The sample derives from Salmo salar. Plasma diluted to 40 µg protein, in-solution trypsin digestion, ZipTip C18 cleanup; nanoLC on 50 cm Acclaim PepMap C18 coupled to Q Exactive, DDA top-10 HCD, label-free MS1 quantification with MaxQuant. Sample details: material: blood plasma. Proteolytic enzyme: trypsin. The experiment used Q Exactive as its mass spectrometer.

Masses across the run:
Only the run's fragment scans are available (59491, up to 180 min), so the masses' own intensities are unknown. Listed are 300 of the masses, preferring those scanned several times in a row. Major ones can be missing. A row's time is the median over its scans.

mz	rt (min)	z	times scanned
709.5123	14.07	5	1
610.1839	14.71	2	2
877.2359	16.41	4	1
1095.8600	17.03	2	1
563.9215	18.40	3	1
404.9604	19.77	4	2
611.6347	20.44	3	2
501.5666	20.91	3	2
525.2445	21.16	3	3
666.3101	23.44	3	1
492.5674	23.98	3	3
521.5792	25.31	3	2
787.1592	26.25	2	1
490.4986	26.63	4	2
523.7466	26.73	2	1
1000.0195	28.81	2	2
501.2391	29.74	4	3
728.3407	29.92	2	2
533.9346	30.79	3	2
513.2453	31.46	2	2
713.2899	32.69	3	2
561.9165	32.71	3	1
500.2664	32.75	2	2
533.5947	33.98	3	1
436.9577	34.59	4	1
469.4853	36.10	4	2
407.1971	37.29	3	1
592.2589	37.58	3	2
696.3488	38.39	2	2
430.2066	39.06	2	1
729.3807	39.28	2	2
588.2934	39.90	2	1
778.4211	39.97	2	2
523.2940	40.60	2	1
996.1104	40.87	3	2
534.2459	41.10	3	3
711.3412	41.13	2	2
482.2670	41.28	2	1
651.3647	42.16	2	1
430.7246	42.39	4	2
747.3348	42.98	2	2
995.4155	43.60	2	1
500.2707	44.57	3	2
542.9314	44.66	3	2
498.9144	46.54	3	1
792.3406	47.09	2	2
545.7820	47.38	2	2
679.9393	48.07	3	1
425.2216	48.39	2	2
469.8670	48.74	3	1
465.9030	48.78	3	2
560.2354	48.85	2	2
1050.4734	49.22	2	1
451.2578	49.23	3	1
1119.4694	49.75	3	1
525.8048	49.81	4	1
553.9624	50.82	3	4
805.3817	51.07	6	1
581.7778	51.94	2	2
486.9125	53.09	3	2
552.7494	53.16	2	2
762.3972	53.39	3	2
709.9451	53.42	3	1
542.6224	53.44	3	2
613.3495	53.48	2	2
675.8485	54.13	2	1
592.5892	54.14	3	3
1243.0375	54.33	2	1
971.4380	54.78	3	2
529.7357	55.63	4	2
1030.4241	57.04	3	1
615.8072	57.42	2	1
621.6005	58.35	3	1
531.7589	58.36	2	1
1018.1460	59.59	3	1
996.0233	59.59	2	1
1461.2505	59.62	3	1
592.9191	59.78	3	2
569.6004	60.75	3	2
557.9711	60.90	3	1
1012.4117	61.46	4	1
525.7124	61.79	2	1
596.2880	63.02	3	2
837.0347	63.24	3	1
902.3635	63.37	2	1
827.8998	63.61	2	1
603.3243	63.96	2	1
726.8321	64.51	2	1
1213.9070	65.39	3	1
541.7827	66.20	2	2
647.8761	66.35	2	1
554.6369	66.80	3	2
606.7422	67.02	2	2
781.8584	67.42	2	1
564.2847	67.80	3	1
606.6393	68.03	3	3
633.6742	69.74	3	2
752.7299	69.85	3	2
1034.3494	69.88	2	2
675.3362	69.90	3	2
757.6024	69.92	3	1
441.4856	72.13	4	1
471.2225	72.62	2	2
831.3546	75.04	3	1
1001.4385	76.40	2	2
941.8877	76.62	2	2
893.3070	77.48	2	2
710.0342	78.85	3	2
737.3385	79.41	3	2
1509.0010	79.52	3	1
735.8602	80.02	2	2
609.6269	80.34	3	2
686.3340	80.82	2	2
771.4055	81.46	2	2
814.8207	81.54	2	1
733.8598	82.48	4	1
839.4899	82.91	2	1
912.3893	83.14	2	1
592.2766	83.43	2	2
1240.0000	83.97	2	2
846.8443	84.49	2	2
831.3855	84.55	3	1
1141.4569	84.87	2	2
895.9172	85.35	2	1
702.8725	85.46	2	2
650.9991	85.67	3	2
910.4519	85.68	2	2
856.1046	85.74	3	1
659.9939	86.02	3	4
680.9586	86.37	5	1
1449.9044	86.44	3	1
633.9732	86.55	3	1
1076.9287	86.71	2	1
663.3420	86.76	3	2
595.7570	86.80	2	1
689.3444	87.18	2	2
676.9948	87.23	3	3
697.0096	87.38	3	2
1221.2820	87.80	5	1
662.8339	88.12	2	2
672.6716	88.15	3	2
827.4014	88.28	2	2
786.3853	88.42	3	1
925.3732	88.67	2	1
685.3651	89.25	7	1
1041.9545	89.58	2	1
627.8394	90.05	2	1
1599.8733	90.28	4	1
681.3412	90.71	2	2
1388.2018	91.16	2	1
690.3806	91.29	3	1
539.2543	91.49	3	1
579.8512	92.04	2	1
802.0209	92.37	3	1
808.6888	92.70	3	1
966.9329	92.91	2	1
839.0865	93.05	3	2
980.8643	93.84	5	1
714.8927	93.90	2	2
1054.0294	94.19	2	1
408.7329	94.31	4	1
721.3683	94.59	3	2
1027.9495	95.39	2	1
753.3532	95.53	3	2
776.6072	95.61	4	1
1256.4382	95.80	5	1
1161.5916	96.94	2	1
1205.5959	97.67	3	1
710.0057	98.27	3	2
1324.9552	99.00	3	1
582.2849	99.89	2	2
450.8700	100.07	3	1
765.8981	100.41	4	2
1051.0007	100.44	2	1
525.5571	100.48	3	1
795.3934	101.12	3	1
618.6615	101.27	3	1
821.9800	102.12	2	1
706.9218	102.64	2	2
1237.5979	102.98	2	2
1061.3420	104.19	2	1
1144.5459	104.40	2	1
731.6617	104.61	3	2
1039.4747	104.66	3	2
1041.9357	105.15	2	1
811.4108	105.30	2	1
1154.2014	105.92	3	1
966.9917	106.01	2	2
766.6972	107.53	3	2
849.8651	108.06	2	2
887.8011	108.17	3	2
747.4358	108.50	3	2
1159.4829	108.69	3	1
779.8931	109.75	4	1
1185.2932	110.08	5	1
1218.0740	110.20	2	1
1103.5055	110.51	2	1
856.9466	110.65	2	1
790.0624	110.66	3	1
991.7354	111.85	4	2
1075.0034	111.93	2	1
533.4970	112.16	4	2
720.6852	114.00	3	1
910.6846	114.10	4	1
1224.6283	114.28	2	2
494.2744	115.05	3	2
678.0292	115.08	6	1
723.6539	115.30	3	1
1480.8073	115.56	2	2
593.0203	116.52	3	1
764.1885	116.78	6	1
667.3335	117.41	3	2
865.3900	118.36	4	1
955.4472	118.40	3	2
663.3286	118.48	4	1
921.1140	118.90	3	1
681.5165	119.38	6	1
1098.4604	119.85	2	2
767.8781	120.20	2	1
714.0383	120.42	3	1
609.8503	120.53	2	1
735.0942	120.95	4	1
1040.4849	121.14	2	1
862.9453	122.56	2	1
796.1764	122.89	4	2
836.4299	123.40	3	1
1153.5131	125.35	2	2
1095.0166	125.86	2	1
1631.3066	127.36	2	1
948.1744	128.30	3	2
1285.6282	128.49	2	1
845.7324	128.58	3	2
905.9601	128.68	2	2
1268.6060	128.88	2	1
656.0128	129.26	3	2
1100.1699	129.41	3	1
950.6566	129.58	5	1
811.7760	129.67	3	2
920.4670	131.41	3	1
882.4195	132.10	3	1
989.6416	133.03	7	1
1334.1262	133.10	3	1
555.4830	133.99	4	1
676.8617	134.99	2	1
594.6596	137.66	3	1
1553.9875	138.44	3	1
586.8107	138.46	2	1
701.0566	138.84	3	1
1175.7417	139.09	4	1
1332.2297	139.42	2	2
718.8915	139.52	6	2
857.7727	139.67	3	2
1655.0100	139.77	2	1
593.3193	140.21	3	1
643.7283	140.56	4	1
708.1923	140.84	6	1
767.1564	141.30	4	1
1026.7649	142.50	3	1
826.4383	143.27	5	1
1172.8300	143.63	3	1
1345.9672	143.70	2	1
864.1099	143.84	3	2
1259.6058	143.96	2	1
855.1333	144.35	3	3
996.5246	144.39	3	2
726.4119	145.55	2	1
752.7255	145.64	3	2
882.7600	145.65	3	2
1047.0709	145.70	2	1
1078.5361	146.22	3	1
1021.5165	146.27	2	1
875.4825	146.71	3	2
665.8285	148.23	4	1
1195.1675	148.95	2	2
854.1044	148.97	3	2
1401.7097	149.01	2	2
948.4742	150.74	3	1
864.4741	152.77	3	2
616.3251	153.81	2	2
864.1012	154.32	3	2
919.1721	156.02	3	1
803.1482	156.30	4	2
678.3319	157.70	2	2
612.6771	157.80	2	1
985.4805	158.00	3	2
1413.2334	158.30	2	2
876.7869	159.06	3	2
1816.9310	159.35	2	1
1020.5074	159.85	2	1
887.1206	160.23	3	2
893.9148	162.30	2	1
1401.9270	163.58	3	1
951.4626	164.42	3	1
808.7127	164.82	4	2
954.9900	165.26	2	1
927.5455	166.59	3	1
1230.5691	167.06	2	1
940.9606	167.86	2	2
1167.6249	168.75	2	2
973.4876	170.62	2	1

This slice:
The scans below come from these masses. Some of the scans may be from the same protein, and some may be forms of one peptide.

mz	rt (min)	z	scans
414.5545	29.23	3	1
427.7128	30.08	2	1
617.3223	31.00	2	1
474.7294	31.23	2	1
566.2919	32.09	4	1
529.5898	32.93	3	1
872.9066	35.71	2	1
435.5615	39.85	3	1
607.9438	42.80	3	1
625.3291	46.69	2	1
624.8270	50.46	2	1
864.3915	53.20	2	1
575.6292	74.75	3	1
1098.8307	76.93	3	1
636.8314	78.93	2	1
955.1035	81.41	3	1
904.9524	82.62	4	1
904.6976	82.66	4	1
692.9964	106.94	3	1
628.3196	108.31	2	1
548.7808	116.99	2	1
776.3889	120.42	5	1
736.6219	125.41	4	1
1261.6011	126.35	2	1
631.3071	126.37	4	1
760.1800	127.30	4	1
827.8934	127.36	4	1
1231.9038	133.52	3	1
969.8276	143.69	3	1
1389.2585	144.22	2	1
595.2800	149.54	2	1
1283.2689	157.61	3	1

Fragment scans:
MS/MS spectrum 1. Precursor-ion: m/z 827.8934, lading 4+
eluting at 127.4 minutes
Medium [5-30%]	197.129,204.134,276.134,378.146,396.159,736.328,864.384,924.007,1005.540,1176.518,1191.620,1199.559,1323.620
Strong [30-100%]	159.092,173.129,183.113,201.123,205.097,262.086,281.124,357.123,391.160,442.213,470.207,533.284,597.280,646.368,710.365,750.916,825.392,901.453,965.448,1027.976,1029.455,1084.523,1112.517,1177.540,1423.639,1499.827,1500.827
Peak identities:
597.28 → y10^2+
173.13 → a2
201.12 → b2
183.11 → b2-H2O
159.09 → imm. W
1027.98 → y17^2+
1084.52 → y18^2+
1423.64 → y12
736.33 → y6
1176.52 → y10-NH3
864.38 → y7
204.13 → y2
Candidates:
1. VTVTC(cam)TSGFWIFFSHLTEDTIQC(cam)KEDGK picked at isotope +2, fairly high
From: Complement factor H (LOC106595673, A0ABM3CBC1)

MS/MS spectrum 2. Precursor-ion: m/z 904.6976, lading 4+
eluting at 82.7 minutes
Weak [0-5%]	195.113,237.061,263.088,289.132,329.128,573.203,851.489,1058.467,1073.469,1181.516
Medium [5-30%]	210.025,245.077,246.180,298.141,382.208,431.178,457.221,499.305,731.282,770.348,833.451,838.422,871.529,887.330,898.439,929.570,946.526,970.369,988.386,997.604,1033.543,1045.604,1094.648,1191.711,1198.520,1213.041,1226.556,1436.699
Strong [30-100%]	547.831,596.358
Peak identities:
596.36 → y11^2+
547.83 → y10^2+
997.60 → y9
1191.71 → y11
499.31 → y9^2+
1213.04 → b21^2+
1094.65 → y10
988.39 → b8-NH3
457.22 → internal PAC(cam)K
246.18 → y2
887.33 → b7-NH3
1198.52 → b10-NH3
382.21 → internal PQGV
329.13 → internal PAC(cam)
195.11 → internal PP
289.13 → b2
Candidates:
1. C(cam)KDGEWQTPLPAC(cam)KPQGVPC(cam)DPPPKVENAIVK, low
From: a variant or close relative of Complement factor H (LOC106595673, A0ABM3CBC1), if the peptide is right

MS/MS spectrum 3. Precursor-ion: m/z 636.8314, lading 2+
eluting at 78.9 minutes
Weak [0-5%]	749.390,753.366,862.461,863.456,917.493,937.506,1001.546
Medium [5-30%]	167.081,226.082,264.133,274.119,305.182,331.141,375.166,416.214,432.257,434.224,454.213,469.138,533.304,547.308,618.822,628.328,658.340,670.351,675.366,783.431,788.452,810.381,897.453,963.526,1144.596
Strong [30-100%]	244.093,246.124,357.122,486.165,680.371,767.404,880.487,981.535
Peak identities:
767.40 → y7
981.54 → y9
880.49 → y8
680.37 → y6
533.30 → y5
264.13 → a2
274.12 → b2-H2O
375.17 → b3-H2O
432.26 → y4
1144.60 → y10
963.53 → y9-H2O
749.39 → y7-H2O
863.46 → y8-NH3
Candidates:
1. QYTLSFTGSIR, high
From: a variant or close relative of Complement factor H (LOC106595673, A0ABM3CBC1)

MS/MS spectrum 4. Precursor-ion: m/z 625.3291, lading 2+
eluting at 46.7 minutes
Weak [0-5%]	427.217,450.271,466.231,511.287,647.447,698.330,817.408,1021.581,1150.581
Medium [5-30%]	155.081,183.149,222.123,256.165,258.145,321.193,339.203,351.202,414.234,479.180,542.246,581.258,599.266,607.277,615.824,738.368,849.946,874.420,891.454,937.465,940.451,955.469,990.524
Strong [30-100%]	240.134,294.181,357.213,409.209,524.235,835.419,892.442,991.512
Peak identities: nothing assigned
Candidates: not identified

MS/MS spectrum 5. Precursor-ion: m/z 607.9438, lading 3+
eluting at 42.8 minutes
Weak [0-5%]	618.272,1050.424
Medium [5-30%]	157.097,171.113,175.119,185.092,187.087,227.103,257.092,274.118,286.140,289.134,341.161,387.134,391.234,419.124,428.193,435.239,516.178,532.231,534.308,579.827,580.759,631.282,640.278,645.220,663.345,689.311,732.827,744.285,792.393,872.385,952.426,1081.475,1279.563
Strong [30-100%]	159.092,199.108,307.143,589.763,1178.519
Peak identities:
159.09 → imm. W
589.76 → y9^2+
1178.52 → y9
199.11 → internal PT
307.14 → y2
171.11 → internal PT-CO
952.43 → y7
435.24 → y3
227.10 → internal PE
744.29 → internal PEC(cam)EEV
534.31 → y4
1081.48 → y8
341.16 → b3-H2O
645.22 → internal PEC(cam)EE
419.12 → internal EC(cam)E
387.13 → internal PEC(cam)
185.09 → internal SP
289.13 → y2-H2O
274.12 → internal WS
157.10 → internal SP-CO
792.39 → y6
516.18 → internal PEC(cam)E
663.35 → y5
580.76 → y9-H2O^2+
428.19 → b4-H2O
286.14 → internal SPT
631.28 → y10-H2O^2+
1279.56 → y10
532.23 → y8-H2O^2+
Candidates:
1. ATWSPTPEC(cam)EEVKC(cam)K, high
From: Complement factor H (LOC106595673, A0ABM3CBC1)

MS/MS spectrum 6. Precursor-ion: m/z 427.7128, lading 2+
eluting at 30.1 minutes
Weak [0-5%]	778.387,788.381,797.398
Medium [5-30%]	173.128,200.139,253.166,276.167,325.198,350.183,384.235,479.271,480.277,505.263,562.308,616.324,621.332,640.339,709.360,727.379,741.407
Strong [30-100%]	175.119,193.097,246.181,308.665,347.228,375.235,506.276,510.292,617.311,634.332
Peak identities:
193.10 → a2
506.28 → y4
634.33 → y5
175.12 → y1
375.24 → y3
617.31 → y5-NH3
308.67 → y5-H2O^2+
276.17 → y2
616.32 → y5-H2O
797.40 → y6
Candidates:
1. GYQMVTR, high
From: Complement factor H (LOC106595673, A0ABM3CBC1)

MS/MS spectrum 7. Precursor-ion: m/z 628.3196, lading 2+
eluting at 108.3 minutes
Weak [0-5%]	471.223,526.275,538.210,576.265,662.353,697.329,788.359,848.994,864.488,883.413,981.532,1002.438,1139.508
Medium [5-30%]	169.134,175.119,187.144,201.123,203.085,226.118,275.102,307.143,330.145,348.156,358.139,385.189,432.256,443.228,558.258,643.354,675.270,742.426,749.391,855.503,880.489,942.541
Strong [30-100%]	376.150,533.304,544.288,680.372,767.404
Compared with scan 3, this peptide measures about 17.02 Da lighter. Shared peaks include that scan's y4, y5, y6, y7, y8 and y9.
Peak identities:
767.40 → y7
680.37 → y6
533.30 → y5
376.15 → b3
432.26 → y4
175.12 → y1
358.14 → b3-H2O
201.12 → internal LS
880.49 → y8
749.39 → y7-H2O
275.10 → b2
558.26 → b5-H2O
348.16 → a3
471.22 → b4-H2O
576.27 → b5
981.53 → y9
Candidates:
1. (pyro)-QYTLSFTGSIR, high
From: a variant or close relative of Complement factor H (LOC106595673, A0ABM3CBC1)

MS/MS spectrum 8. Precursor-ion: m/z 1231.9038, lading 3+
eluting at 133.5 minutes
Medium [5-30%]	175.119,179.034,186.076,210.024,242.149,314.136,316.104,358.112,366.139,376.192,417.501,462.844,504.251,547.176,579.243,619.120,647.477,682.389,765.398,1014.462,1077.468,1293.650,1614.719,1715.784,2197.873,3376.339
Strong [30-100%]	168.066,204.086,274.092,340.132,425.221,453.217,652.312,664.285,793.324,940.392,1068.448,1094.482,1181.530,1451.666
Peak identities:
1181.53 → y9
1068.45 → y8
1094.48 → b10
425.22 → a4
940.39 → y7
453.22 → b4
1451.67 → y12
652.31 → b6
340.13 → b3
793.32 → y6
664.29 → y5
1715.78 → y14
242.15 → internal IQ
1614.72 → y13
1077.47 → b10-NH3
175.12 → y1
376.19 → y3
504.25 → y4
Candidates:
1. C(pyrocam)PVIQANDNVVVIGNSEDATYGNVIQFEC(cam)QSNR, low
From: Complement factor H (LOC106595673, A0ABM3CBC1), if the peptide is right

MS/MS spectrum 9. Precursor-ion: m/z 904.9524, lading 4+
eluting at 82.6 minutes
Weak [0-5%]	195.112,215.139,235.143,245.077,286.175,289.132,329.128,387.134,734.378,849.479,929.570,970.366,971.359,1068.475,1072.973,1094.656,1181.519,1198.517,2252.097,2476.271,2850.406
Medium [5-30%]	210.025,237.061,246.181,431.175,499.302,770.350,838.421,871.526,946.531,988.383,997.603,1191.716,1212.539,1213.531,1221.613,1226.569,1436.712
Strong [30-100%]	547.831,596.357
Peak identities:
596.36 → y11^2+
547.83 → y10^2+
997.60 → y9
1191.72 → y11
499.30 → y9^2+
988.38 → b8-NH3
246.18 → y2
1094.66 → y10
195.11 → internal PP
1198.52 → b10-NH3
329.13 → internal PAC(cam)
289.13 → b2
387.13 → b3-NH3
Candidates:
1. C(cam)KDGEWQTPLPAC(cam)KPQGVPC(cam)DPPPKVENAIVK picked at isotope +1, low
2. C(cam)KDGEWQ(deam)TPLPAC(cam)KPQGVPC(cam)DPPPKVENAIVK, very low
The extra dalton could be deamidation or an isotope peak.
From: a variant or close relative of Complement factor H (LOC106595673, A0ABM3CBC1), if the peptide is right

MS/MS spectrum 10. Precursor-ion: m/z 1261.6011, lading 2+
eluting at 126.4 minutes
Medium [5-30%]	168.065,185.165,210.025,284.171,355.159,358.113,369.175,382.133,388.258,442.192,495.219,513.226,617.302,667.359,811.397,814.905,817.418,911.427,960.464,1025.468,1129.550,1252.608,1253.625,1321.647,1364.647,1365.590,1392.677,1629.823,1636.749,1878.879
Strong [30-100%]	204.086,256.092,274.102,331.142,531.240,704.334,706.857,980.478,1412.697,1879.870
Peak identities:
704.33 → y6
256.09 → b3-H2O
531.24 → b6
980.48 → y8
274.10 → b3
1879.87 → y16 isotope
1878.88 → y16
1636.75 → y14
284.17 → y2
513.23 → b6-H2O
1392.68 → y12
817.42 → y7
369.18 → b4-H2O
1321.65 → y11
617.30 → y5
1252.61 → precursor-H2O^2+
Candidates:
1. DASLSGILEDEANNLYISDAFHK, high
From: Antithrombin-III (LOC106613587, A0A1S3T4H3)

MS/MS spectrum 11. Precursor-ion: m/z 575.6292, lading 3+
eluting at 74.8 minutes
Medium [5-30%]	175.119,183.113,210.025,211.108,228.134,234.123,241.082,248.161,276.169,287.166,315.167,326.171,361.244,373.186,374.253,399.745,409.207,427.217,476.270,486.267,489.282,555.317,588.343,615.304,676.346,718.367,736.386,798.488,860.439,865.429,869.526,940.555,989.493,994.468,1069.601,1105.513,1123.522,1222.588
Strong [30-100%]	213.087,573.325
Peak identities:
573.33 → y5
213.09 → internal PD
476.27 → y4
361.24 → y3
736.39 → y6
326.17 → internal PDL
228.13 → b2
287.17 → y5^2+
248.16 → y2
1123.52 → y9
1222.59 → y10
276.17 → internal FK
427.22 → internal PDLT
489.28 → internal NFKV
211.11 → b2-NH3
555.32 → y5-H2O
486.27 → b4-NH3
994.47 → y8
989.49 → b8
1105.51 → y9-H2O
865.43 → y7
718.37 → y6-H2O
Candidates:
1. LNFKVEEEYPDLTK, high
From: creatine kinase (ckm2, B5DGP0)

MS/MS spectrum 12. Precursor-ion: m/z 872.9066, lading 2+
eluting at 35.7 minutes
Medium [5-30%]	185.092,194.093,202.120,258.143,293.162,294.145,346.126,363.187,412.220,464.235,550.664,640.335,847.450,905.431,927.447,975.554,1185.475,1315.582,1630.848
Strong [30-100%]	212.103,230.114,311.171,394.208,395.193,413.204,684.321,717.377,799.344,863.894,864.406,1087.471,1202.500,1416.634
Peak identities:
1202.50 → y10
1416.63 → y12
1087.47 → y9
212.10 → b2-H2O
684.32 → y6
799.34 → y7
230.11 → b2
413.20 → b4-NH3
311.17 → b3-H2O
863.89 → precursor-H2O^2+
927.45 → y8
412.22 → b4-H2O
1315.58 → y11
363.19 → y3
1185.48 → y10-NH3
640.34 → b6-H2O
464.24 → y4
202.12 → a2
258.14 → y2-H2O
Candidates:
1. QTVTIDC(cam)KDGYTSEK, high
From: a variant or close relative of Complement factor H (LOC106595673, A0ABM3CBC1)

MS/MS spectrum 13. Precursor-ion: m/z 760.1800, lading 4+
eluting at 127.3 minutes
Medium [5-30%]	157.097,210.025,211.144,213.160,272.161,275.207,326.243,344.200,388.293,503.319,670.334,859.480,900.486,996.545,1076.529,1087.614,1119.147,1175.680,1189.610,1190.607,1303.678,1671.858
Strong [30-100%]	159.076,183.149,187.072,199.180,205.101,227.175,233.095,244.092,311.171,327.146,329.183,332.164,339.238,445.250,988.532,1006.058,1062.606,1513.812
Peak identities:
244.09 → b3
187.07 → b2
159.08 → a2
233.10 → internal TM
988.53 → y8
332.16 → internal TMV
1513.81 → y13
199.18 → internal LI-CO
227.18 → internal LI
205.10 → internal TM-CO
183.15 → internal LP-CO
445.25 → internal ITMV
339.24 → internal PLK
1087.61 → y9
213.16 → internal VL
1671.86 → y15
1303.68 → y11
211.14 → internal LP
859.48 → y7
900.49 → y16^2+
996.55 → y18-H2O^2+
272.16 → internal GIT
388.29 → y3
275.21 → y2
344.20 → internal MVL
503.32 → y4
326.24 → internal VLI
Candidates:
1. GEGITMVLILPLKGTPLSEVEENLDLKK picked at isotope +1, fairly high
From: Antithrombin-III (LOC106613587, A0A1S3T4H3)

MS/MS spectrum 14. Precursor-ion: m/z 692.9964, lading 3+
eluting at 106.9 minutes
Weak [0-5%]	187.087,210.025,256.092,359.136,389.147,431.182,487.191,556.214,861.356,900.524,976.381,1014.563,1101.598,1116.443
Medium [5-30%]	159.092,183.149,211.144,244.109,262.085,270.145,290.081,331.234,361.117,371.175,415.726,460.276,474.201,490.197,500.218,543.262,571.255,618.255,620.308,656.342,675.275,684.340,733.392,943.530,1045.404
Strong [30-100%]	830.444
Peak identities:
830.44 → y7
571.26 → internal PIC(cam)EA
415.73 → y7^2+
620.31 → y5
361.12 → internal C(cam)EA
159.09 → imm. W
262.09 → b2
183.15 → internal LP-CO
500.22 → internal PIC(cam)E
684.34 → internal PIC(cam)EAL
675.28 → b6
733.39 → y6
943.53 → y8
371.18 → internal PIC(cam)
490.20 → b4
618.26 → b5
474.20 → internal IC(cam)EA
290.08 → internal C(cam)E
1045.40 → b9-H2O
211.14 → internal LP
331.23 → y3
244.11 → internal GW
460.28 → y4
487.19 → internal QGWD
389.15 → internal C(cam)VE
1101.60 → y10
1014.56 → y9
1116.44 → b10-H2O
861.36 → b7
976.38 → b8
359.14 → internal GWD
Candidates:
1. TC(cam)VEQGWDSALPIC(cam)EALK, high
From: Complement factor H (LOC106595673, A0ABM3CBC1)

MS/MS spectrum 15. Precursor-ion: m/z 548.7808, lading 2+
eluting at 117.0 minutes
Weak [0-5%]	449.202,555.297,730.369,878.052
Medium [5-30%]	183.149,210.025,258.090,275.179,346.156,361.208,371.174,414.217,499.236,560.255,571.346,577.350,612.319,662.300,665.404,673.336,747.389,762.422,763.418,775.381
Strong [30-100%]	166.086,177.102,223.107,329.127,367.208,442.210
Peak identities:
166.09 → y1
223.11 → y2
329.13 → internal PC(cam)A
442.21 → b4
258.09 → internal PC(cam)
183.15 → a2
662.30 → internal PC(cam)AIGY
747.39 → a7
414.22 → a4
612.32 → b6
775.38 → b7
371.17 → b3
499.24 → internal PC(cam)AIG
555.30 → b5
Candidates:
1. LPC(cam)AIGYVGF, high
From: Complement factor H (LOC106595673, A0ABM3CBC1)

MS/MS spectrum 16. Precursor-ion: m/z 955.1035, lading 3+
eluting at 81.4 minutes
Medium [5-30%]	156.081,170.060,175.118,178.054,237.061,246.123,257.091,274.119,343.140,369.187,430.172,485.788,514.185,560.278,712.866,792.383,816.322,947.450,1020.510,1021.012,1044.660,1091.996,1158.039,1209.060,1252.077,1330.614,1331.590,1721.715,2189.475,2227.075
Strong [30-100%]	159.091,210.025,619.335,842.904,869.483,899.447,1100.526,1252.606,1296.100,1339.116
Peak identities:
869.48 → y8
842.90 → y15^2+
1100.53 → y19^2+
159.09 → imm. W
619.34 → y11^2+
899.45 → y16^2+
1339.12 → y24^2+
1021.01 → y18^2+ isotope
1158.04 → y20^2+
1020.51 → y18^2+
274.12 → b2
343.14 → b3-H2O
792.38 → y14^2+
369.19 → y3-NH3
1252.08 → y22^2+
430.17 → b4-H2O
560.28 → y5
246.12 → a2
175.12 → y1
Candidates:
1. WSSSTDC(cam)ELITC(cam)GEPRDPLVSSPNR, high
From: Complement factor H (LOC106595673, A0ABM3CBC1)

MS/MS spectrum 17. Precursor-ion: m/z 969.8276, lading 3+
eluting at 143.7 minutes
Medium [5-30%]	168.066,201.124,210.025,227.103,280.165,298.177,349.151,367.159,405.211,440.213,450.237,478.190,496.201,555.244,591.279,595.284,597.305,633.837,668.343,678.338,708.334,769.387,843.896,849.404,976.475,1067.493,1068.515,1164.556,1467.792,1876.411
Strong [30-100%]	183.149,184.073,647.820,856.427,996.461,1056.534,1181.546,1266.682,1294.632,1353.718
Peak identities:
1181.55 → b11
1266.68 → y12
1056.53 → y10
856.43 → y8
1353.72 → y13
1294.63 → b12
996.46 → b9
647.82 → b12^2+
597.31 → y5
591.28 → b11^2+
668.34 → y6
201.12 → internal LS
450.24 → y4
555.24 → b5
769.39 → y7
280.17 → internal LSP-H2O
1067.49 → b10
633.84 → y12^2+
440.21 → b4
298.18 → internal LSP
849.40 → b8-H2O
Candidates:
1. (pyro)-QLSQDKPSEANIFLSPISISTAFAMTK, high
From: Antithrombin-III (LOC106613587, A0A1S3T4H3)

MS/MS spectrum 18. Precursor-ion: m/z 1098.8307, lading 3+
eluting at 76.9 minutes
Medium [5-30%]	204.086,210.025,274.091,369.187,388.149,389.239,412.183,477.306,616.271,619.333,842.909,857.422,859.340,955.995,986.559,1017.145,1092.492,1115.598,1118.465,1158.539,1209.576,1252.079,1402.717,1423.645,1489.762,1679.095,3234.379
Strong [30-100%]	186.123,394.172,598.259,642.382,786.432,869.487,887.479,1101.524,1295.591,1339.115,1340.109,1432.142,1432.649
Peak identities:
1432.65 → y25^2+ isotope
869.49 → y8
1339.12 → y24^2+
1295.59 → y23^2+
1432.14 → y25^2+
598.26 → b5-H2O
1092.49 → precursor-NH3^3+
619.33 → y11^2+
1252.08 → y22^2+
842.91 → y15^2+
1423.65 → y25-NH3^2+
956.00 → y17^2+
616.27 → b5
369.19 → y3-NH3
412.18 → b4-H2O
Candidates:
1. EDGKWSSSTDC(cam)ELITC(cam)GEPRDPLVSSPNR picked at isotope +2, fairly high
From: Complement factor H (LOC106595673, A0ABM3CBC1)

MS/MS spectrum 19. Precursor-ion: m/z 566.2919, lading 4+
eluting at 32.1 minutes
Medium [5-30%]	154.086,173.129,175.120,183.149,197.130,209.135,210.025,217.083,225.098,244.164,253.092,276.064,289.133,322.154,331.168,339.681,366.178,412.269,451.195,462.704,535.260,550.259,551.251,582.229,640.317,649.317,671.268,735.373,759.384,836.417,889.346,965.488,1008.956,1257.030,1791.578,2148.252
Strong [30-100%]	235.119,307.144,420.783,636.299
Peak identities:
307.14 → y2
636.30 → y5
836.42 → y7
451.20 → internal PHSE
331.17 → b6-NH3^2+
339.68 → b6^2+
535.26 → y4
550.26 → internal PHSEV
735.37 → y6
640.32 → b11-NH3^2+
289.13 → y2-H2O
Candidates:
1. KVPHSEVYNNKQTVTIDC(cam)K picked at isotope +2, fairly high
From: a variant or close relative of Complement factor H (LOC106595673, A0ABM3CBC1)

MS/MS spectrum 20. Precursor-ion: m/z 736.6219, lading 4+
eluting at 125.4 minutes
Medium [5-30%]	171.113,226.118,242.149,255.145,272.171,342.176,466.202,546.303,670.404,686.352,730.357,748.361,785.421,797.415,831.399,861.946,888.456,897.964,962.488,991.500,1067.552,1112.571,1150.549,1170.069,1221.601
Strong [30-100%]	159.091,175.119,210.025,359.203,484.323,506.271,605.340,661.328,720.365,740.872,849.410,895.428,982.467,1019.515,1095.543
Peak identities:
506.27 → y4
720.37 → y6
605.34 → y5
849.41 → y7
1019.52 → y9
1095.54 → b9
359.20 → y3
661.33 → b5
740.87 → b12^2+
175.12 → y1
982.47 → b8
895.43 → b7
272.17 → y2
255.15 → y2-NH3
748.36 → b6
1067.55 → a9
797.42 → b13^2+
962.49 → y8
1150.55 → y10
1221.60 → y11
1170.07 → b20^2+
546.30 → b4
171.11 → internal GL
888.46 → b15-H2O^2+
730.36 → b6-H2O
242.15 → internal QL
831.40 → y7-H2O
861.95 → b14^2+
342.18 → y3-NH3
Candidates:
1. FRIEDSFSLKEQLQ(deam)AMGLEDVFSPR, low
2. FRIEDSFSLKEQLQAMGLEDVFSPR picked at isotope +1, very low
The extra dalton could be deamidation or an isotope peak.
From: Antithrombin-III (LOC106613587, A0A1S3T4H3)

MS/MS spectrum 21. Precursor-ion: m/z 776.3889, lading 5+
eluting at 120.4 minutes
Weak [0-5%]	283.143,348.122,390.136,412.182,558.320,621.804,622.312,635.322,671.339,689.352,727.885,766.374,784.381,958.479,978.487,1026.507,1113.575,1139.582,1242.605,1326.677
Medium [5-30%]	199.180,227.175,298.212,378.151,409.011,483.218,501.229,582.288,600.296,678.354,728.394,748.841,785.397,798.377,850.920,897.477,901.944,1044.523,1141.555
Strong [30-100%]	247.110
Peak identities:
897.48 → y8
1026.51 → y9
Candidates:
1. SLEGEGTSPNPSVHLALRLSTHHNLGM(ox)ESDHLNALK, very low
2. SAEGETVTLPKNVQIRGPVEQWMGNVETAMYNTVK picked at isotope +1, very low
3. SAEGETVTLPKNVQIRGPVEQWMGN(deam)VETAMYNTVK, very low
4. SAEGETVTLPKNVQIRGPVEQWMGNVETAMYN(deam)TVK, very low

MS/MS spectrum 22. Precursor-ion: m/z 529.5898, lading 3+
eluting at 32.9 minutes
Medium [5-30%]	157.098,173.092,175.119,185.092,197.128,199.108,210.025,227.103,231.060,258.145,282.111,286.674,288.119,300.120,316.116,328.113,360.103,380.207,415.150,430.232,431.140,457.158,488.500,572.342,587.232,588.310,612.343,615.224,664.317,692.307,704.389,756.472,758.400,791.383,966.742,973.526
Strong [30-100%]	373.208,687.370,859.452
Peak identities:
373.21 → y3
687.37 → y6
859.45 → y8
758.40 → y7
615.22 → b6
157.10 → a2
572.34 → y5
227.10 → internal PE
185.09 → b2
328.11 → internal PDD
199.11 → internal PE-CO
173.09 → internal TA
316.12 → internal DEA
300.12 → b3
457.16 → internal PDDE
288.12 → internal TAD
231.06 → internal DD
360.10 → internal DDE
258.15 → y2-H2O
431.14 → internal DDEA
587.23 → a6
430.23 → y8^2+
286.67 → y5^2+
282.11 → b3-H2O
415.15 → b4
Candidates:
1. SPDDEALTADAKPEK, high
From: Antithrombin-III (LOC106613587, A0A1S3T4H3)

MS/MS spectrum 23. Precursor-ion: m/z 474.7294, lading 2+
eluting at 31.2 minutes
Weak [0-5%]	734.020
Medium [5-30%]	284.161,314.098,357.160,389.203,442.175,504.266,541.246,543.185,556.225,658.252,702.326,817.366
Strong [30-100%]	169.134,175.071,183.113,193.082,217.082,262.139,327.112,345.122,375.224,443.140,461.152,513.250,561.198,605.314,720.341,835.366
Peak identities:
835.37 → y7
262.14 → y2
720.34 → y6
605.31 → y5
375.22 → y3
461.15 → internal DDTE
504.27 → y4
556.23 → b5-H2O
702.33 → y6-H2O
Candidates:
1. LDDTEIDK, high
From: Complement factor H (LOC106595673, A0ABM3CBC1)

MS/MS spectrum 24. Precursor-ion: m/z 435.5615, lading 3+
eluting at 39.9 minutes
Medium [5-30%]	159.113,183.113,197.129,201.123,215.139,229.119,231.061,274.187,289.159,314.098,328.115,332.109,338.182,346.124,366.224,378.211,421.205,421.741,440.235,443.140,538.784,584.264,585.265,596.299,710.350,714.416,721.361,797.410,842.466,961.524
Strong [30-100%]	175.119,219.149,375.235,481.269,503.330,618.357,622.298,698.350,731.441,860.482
Against scan 23, this peptide measures about 356.22 Da heavier. Moved by the same mass: that scan's y2 to 618.36 (y5 here), y3 to 731.44 (y6 here), y4 to 860.48 (y7 here), y5 to 961.52 (y8 here).
Peak identities:
618.36 → y5
503.33 → y4
731.44 → y6
175.12 → y1
860.48 → y7
375.24 → y3
481.27 → y8^2+
201.12 → a2
314.10 → internal DDT-H2O
231.06 → internal DD
596.30 → y10^2+
366.22 → y6^2+
421.74 → y7-H2O^2+
328.12 → internal DTE-H2O
538.78 → y9^2+
961.52 → y8
332.11 → internal DDT
229.12 → b2
842.47 → y7-H2O
346.12 → internal DTE
274.19 → y2
714.42 → y6-NH3
Candidates:
1. LDDTEIDKTVR, high
From: Complement factor H (LOC106595673, A0ABM3CBC1)

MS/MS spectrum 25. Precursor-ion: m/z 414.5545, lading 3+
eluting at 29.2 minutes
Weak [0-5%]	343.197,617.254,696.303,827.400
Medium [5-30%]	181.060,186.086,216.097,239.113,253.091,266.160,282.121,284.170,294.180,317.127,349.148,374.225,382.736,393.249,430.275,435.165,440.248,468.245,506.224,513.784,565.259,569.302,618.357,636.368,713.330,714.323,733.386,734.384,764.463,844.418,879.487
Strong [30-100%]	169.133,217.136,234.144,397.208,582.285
Peak identities:
294.18 → y2
216.10 → b2
513.78 → y8^2+
636.37 → y5
569.30 → y9-NH3^2+
393.25 → y3
879.49 → y7
382.74 → y6^2+
618.36 → y5-H2O
764.46 → y6
440.25 → y7^2+
374.23 → y6-NH3^2+
Candidates:
1. SQFDKDKVFK, high
From: Antithrombin-III (LOC106613587, A0A1S3T4H3)
Probable second peptide in the scan: LMNAYSK/2 at m/z 413.71, with y2 234.14, y3 397.21, y4 468.25, y5 582.29, y6 713.33

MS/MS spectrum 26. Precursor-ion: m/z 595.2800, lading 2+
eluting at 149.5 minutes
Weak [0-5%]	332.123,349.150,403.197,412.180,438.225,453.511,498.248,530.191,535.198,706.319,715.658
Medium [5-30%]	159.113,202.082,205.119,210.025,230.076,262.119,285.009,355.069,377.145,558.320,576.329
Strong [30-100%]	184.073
Peak identities:
377.15 → b3
230.08 → b2
202.08 → a2
205.12 → y2
349.15 → a3
706.32 → b6-H2O
Candidates:
1. NDFFSLFNSV, fairly high
From: Ependymin-1 (EPD1, B5X8W5)

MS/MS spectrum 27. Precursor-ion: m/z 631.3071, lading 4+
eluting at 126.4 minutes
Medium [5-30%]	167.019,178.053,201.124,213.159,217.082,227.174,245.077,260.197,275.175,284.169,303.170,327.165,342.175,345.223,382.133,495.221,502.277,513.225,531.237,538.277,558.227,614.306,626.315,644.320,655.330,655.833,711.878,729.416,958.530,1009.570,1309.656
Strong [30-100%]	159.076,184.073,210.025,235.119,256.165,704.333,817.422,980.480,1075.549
Same neutral mass as scan 10, in a different charge state and at about the same time. Recurring here: scan 10's b6, y2, y6, y7 and y8.
Peak identities:
1075.55 → y9-H2O
980.48 → y8
817.42 → y7
704.33 → y6
159.08 → a2
284.17 → y2
538.28 → y9-H2O^2+
502.28 → y4
626.32 → b7-H2O
531.24 → b6
644.32 → b7
513.23 → b6-H2O
342.18 → internal NNL
Candidates:
1. DASLSGILEDEANNLYISDAFHK, fairly high
From: Antithrombin-III (LOC106613587, A0A1S3T4H3)

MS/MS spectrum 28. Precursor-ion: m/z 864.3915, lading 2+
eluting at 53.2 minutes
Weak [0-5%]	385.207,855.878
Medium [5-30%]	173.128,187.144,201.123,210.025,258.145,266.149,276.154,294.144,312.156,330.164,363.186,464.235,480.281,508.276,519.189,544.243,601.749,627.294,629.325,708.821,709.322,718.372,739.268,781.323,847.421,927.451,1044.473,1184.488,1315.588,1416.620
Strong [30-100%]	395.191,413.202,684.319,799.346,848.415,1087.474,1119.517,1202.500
Compared with scan 12, this peptide measures about 17.03 Da lighter. The peaks in common include scan 12's y4, y6, y7, y8, y9, y10, y11 and y12.
Peak identities:
395.19 → b4-H2O
1202.50 → y10
413.20 → b4
684.32 → y6
799.35 → y7
1087.47 → y9
363.19 → y3
464.24 → y4
1315.59 → y11
927.45 → y8
294.14 → b3-H2O
312.16 → b3
709.32 → y12^2+ isotope
544.24 → y9^2+
708.82 → y12^2+
330.16 → internal TID
601.75 → y10^2+
508.28 → b5-H2O
1184.49 → y10-H2O
201.12 → internal TV
258.15 → y2-H2O
1416.62 → y12
1044.47 → b9
276.15 → y2
173.13 → internal TV-CO
781.32 → y7-H2O
519.19 → internal DC(cam)KD
627.29 → y5
385.21 → a4
855.88 → precursor-NH3^2+
Candidates:
1. (pyro)-QTVTIDC(cam)KDGYTSEK, high
From: a variant or close relative of Complement factor H (LOC106595673, A0ABM3CBC1)

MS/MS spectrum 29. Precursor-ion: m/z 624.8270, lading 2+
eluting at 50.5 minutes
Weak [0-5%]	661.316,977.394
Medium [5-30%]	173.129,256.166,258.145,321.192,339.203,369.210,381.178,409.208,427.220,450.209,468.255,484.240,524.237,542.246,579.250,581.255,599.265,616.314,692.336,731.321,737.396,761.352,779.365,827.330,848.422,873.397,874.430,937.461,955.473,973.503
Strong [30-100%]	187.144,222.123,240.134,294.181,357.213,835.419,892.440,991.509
Peak identities:
240.13 → b2-H2O
892.44 → y7
991.51 → y8
357.21 → b3
258.15 → b2
339.20 → b3-H2O
381.18 → y6-H2O^2+
874.43 → b7
761.35 → y6-H2O
779.37 → y6
616.31 → precursor-NH3^2+
973.50 → y8-H2O
Candidates:
1. KEVIEQM(ox)EVK, low
From: Exocyst complex component 5 (LOC106593771, A0A1S3QMQ2), if the peptide is right

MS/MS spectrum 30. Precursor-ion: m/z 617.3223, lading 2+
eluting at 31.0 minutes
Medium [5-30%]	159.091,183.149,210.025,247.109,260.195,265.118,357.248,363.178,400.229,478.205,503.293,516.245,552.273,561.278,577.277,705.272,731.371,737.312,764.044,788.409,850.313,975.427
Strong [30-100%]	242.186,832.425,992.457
Peak identities:
992.46 → y8
832.43 → y7
242.19 → b2
260.20 → y2
503.29 → y4
159.09 → imm. W
552.27 → y9-NH3^2+
975.43 → y8-NH3
731.37 → y6
Candidates:
1. LKC(cam)TNNGWIK, high
From: Complement factor H (LOC106595673, A0ABM3CBC1)

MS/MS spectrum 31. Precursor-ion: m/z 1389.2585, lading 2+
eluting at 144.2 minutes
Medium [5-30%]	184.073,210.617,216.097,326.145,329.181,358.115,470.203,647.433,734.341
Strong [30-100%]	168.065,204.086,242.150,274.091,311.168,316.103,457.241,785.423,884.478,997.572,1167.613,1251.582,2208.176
Peak identities:
457.24 → b4
2208.18 → b21
242.15 → b2
884.48 → y7
997.57 → y8
785.42 → y6
1167.61 → b11
329.18 → internal NTL
216.10 → internal NT
Candidates:
1. IQNTLPEGSLNSNTVLVLVNTIYFK, fairly high
From: Antithrombin-III (LOC106613587, A0A1S3T4H3)

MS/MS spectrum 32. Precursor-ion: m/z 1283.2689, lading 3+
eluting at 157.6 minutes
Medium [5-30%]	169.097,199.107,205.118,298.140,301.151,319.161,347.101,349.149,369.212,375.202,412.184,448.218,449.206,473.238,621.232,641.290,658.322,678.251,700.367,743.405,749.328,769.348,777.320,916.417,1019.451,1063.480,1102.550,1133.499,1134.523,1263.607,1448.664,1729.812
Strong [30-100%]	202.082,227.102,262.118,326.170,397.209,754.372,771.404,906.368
Peak identities:
771.40 → b7
326.17 → internal PEV
754.37 → b7-NH3
397.21 → b4
301.15 → y3-H2O
658.32 → b6
700.37 → internal PEVFNL
298.14 → b3
205.12 → y2
375.20 → internal FNL
412.18 → internal PEGQ
449.21 → y4-NH3
473.24 → internal PEVF
743.41 → a7
678.25 → internal PSFC(cam)EG
319.16 → y3
621.23 → internal PSFC(cam)E
169.10 → b2
641.29 → b6-NH3
1448.66 → b13
349.15 → internal FNS
448.22 → y4-H2O
369.21 → a4
1102.55 → b10
347.10 → internal C(cam)EG
Candidates:
1. APEVFNLPSFC(cam)EGVELEEAPEGQKNDFFSLFNSV picked at isotope +1, low
2. APEVFNLPSFC(cam)EGVELEEAPEGQKN(deam)DFFSLFNSV, very low
3. APEVFNLPSFC(cam)EGVELEEAPEGQ(deam)KNDFFSLFNSV, very low
The extra dalton could be deamidation or an isotope peak.
From: Ependymin-1 (EPD1, B5X8W5)

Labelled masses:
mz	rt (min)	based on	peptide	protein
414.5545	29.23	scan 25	SQFDKDKVFK	Antithrombin-III (A0A1S3T4H3)
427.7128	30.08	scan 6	GYQMVTR	Complement factor H (A0ABM3CBC1)
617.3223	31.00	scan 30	LKC(cam)TNNGWIK	Complement factor H (A0ABM3CBC1)
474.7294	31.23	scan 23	LDDTEIDK	Complement factor H (A0ABM3CBC1)
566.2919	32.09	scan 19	KVPHSEVYNNKQTVTIDC(cam)K picked at isotope +2	a variant or close relative of Complement factor H (A0ABM3CBC1)
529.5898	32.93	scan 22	SPDDEALTADAKPEK	Antithrombin-III (A0A1S3T4H3)
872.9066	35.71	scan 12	QTVTIDC(cam)KDGYTSEK	a variant or close relative of Complement factor H (A0ABM3CBC1)
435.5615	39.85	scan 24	LDDTEIDKTVR	Complement factor H (A0ABM3CBC1)
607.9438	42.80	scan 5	ATWSPTPEC(cam)EEVKC(cam)K	Complement factor H (A0ABM3CBC1)
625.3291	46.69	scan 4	unassigned	-
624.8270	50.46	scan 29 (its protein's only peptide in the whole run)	KEVIEQM(ox)EVK (uncertain)	Exocyst complex component 5 (A0A1S3QMQ2), if the peptide is right (rests on one peptide)
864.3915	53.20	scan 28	(pyro)-QTVTIDC(cam)KDGYTSEK	a variant or close relative of Complement factor H (A0ABM3CBC1)
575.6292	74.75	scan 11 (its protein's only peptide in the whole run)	LNFKVEEEYPDLTK	ckm2 (rests on one peptide)
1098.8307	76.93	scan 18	EDGKWSSSTDC(cam)ELITC(cam)GEPRDPLVSSPNR picked at isotope +2	Complement factor H (A0ABM3CBC1)
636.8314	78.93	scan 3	QYTLSFTGSIR	a variant or close relative of Complement factor H (A0ABM3CBC1)
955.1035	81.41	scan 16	WSSSTDC(cam)ELITC(cam)GEPRDPLVSSPNR	Complement factor H (A0ABM3CBC1)
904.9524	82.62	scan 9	C(cam)KDGEWQTPLPAC(cam)KPQGVPC(cam)DPPPKVENAIVK picked at isotope +1 (only a guess)	a variant or close relative of Complement factor H (A0ABM3CBC1), if the peptide is right
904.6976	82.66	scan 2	C(cam)KDGEWQTPLPAC(cam)KPQGVPC(cam)DPPPKVENAIVK (uncertain)	a variant or close relative of Complement factor H (A0ABM3CBC1), if the peptide is right
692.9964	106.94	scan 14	TC(cam)VEQGWDSALPIC(cam)EALK	Complement factor H (A0ABM3CBC1)
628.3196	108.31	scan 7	(pyro)-QYTLSFTGSIR	a variant or close relative of Complement factor H (A0ABM3CBC1)
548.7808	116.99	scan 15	LPC(cam)AIGYVGF	Complement factor H (A0ABM3CBC1)
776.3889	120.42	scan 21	SLEGEGTSPNPSVHLALRLSTHHNLGM(ox)ESDHLNALK (only a guess)	-
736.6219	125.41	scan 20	FRIEDSFSLKEQLQ(deam)AMGLEDVFSPR (uncertain)	Antithrombin-III (A0A1S3T4H3)
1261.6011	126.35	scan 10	DASLSGILEDEANNLYISDAFHK	Antithrombin-III (A0A1S3T4H3)
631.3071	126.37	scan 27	DASLSGILEDEANNLYISDAFHK	Antithrombin-III (A0A1S3T4H3)
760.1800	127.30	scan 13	GEGITMVLILPLKGTPLSEVEENLDLKK picked at isotope +1	Antithrombin-III (A0A1S3T4H3)
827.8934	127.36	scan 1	VTVTC(cam)TSGFWIFFSHLTEDTIQC(cam)KEDGK picked at isotope +2	Complement factor H (A0ABM3CBC1)
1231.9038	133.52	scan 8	C(pyrocam)PVIQANDNVVVIGNSEDATYGNVIQFEC(cam)QSNR (only a guess)	Complement factor H (A0ABM3CBC1), if the peptide is right
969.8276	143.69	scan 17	(pyro)-QLSQDKPSEANIFLSPISISTAFAMTK	Antithrombin-III (A0A1S3T4H3)
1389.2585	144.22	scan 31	IQNTLPEGSLNSNTVLVLVNTIYFK	Antithrombin-III (A0A1S3T4H3)
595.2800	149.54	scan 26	NDFFSLFNSV	EPD1
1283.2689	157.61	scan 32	APEVFNLPSFC(cam)EGVELEEAPEGQKNDFFSLFNSV picked at isotope +1 (uncertain)	EPD1

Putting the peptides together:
- Scans 1, 3, 5, 6, 7, 12, 14, 15, 16, 18, 19, 23, 24, 28 and 30: 13 peptides of Complement factor H (LOC106595673, A0ABM3CBC1) or of its close relatives. Scans 2, 8 and 9 may belong here too.
- Scans 10, 13, 17, 20, 22, 25, 27 and 31: 7 peptides of Antithrombin-III (LOC106613587, A0A1S3T4H3). These scans cover residues 44-58, 84-110, 217-241, 246-255, 296-323 and 343-390 of its 452 residues.
- Scans 26 and 32: 2 peptides of Ependymin-1 (EPD1, B5X8W5). These scans cover residues 188-221 of its 221 residues.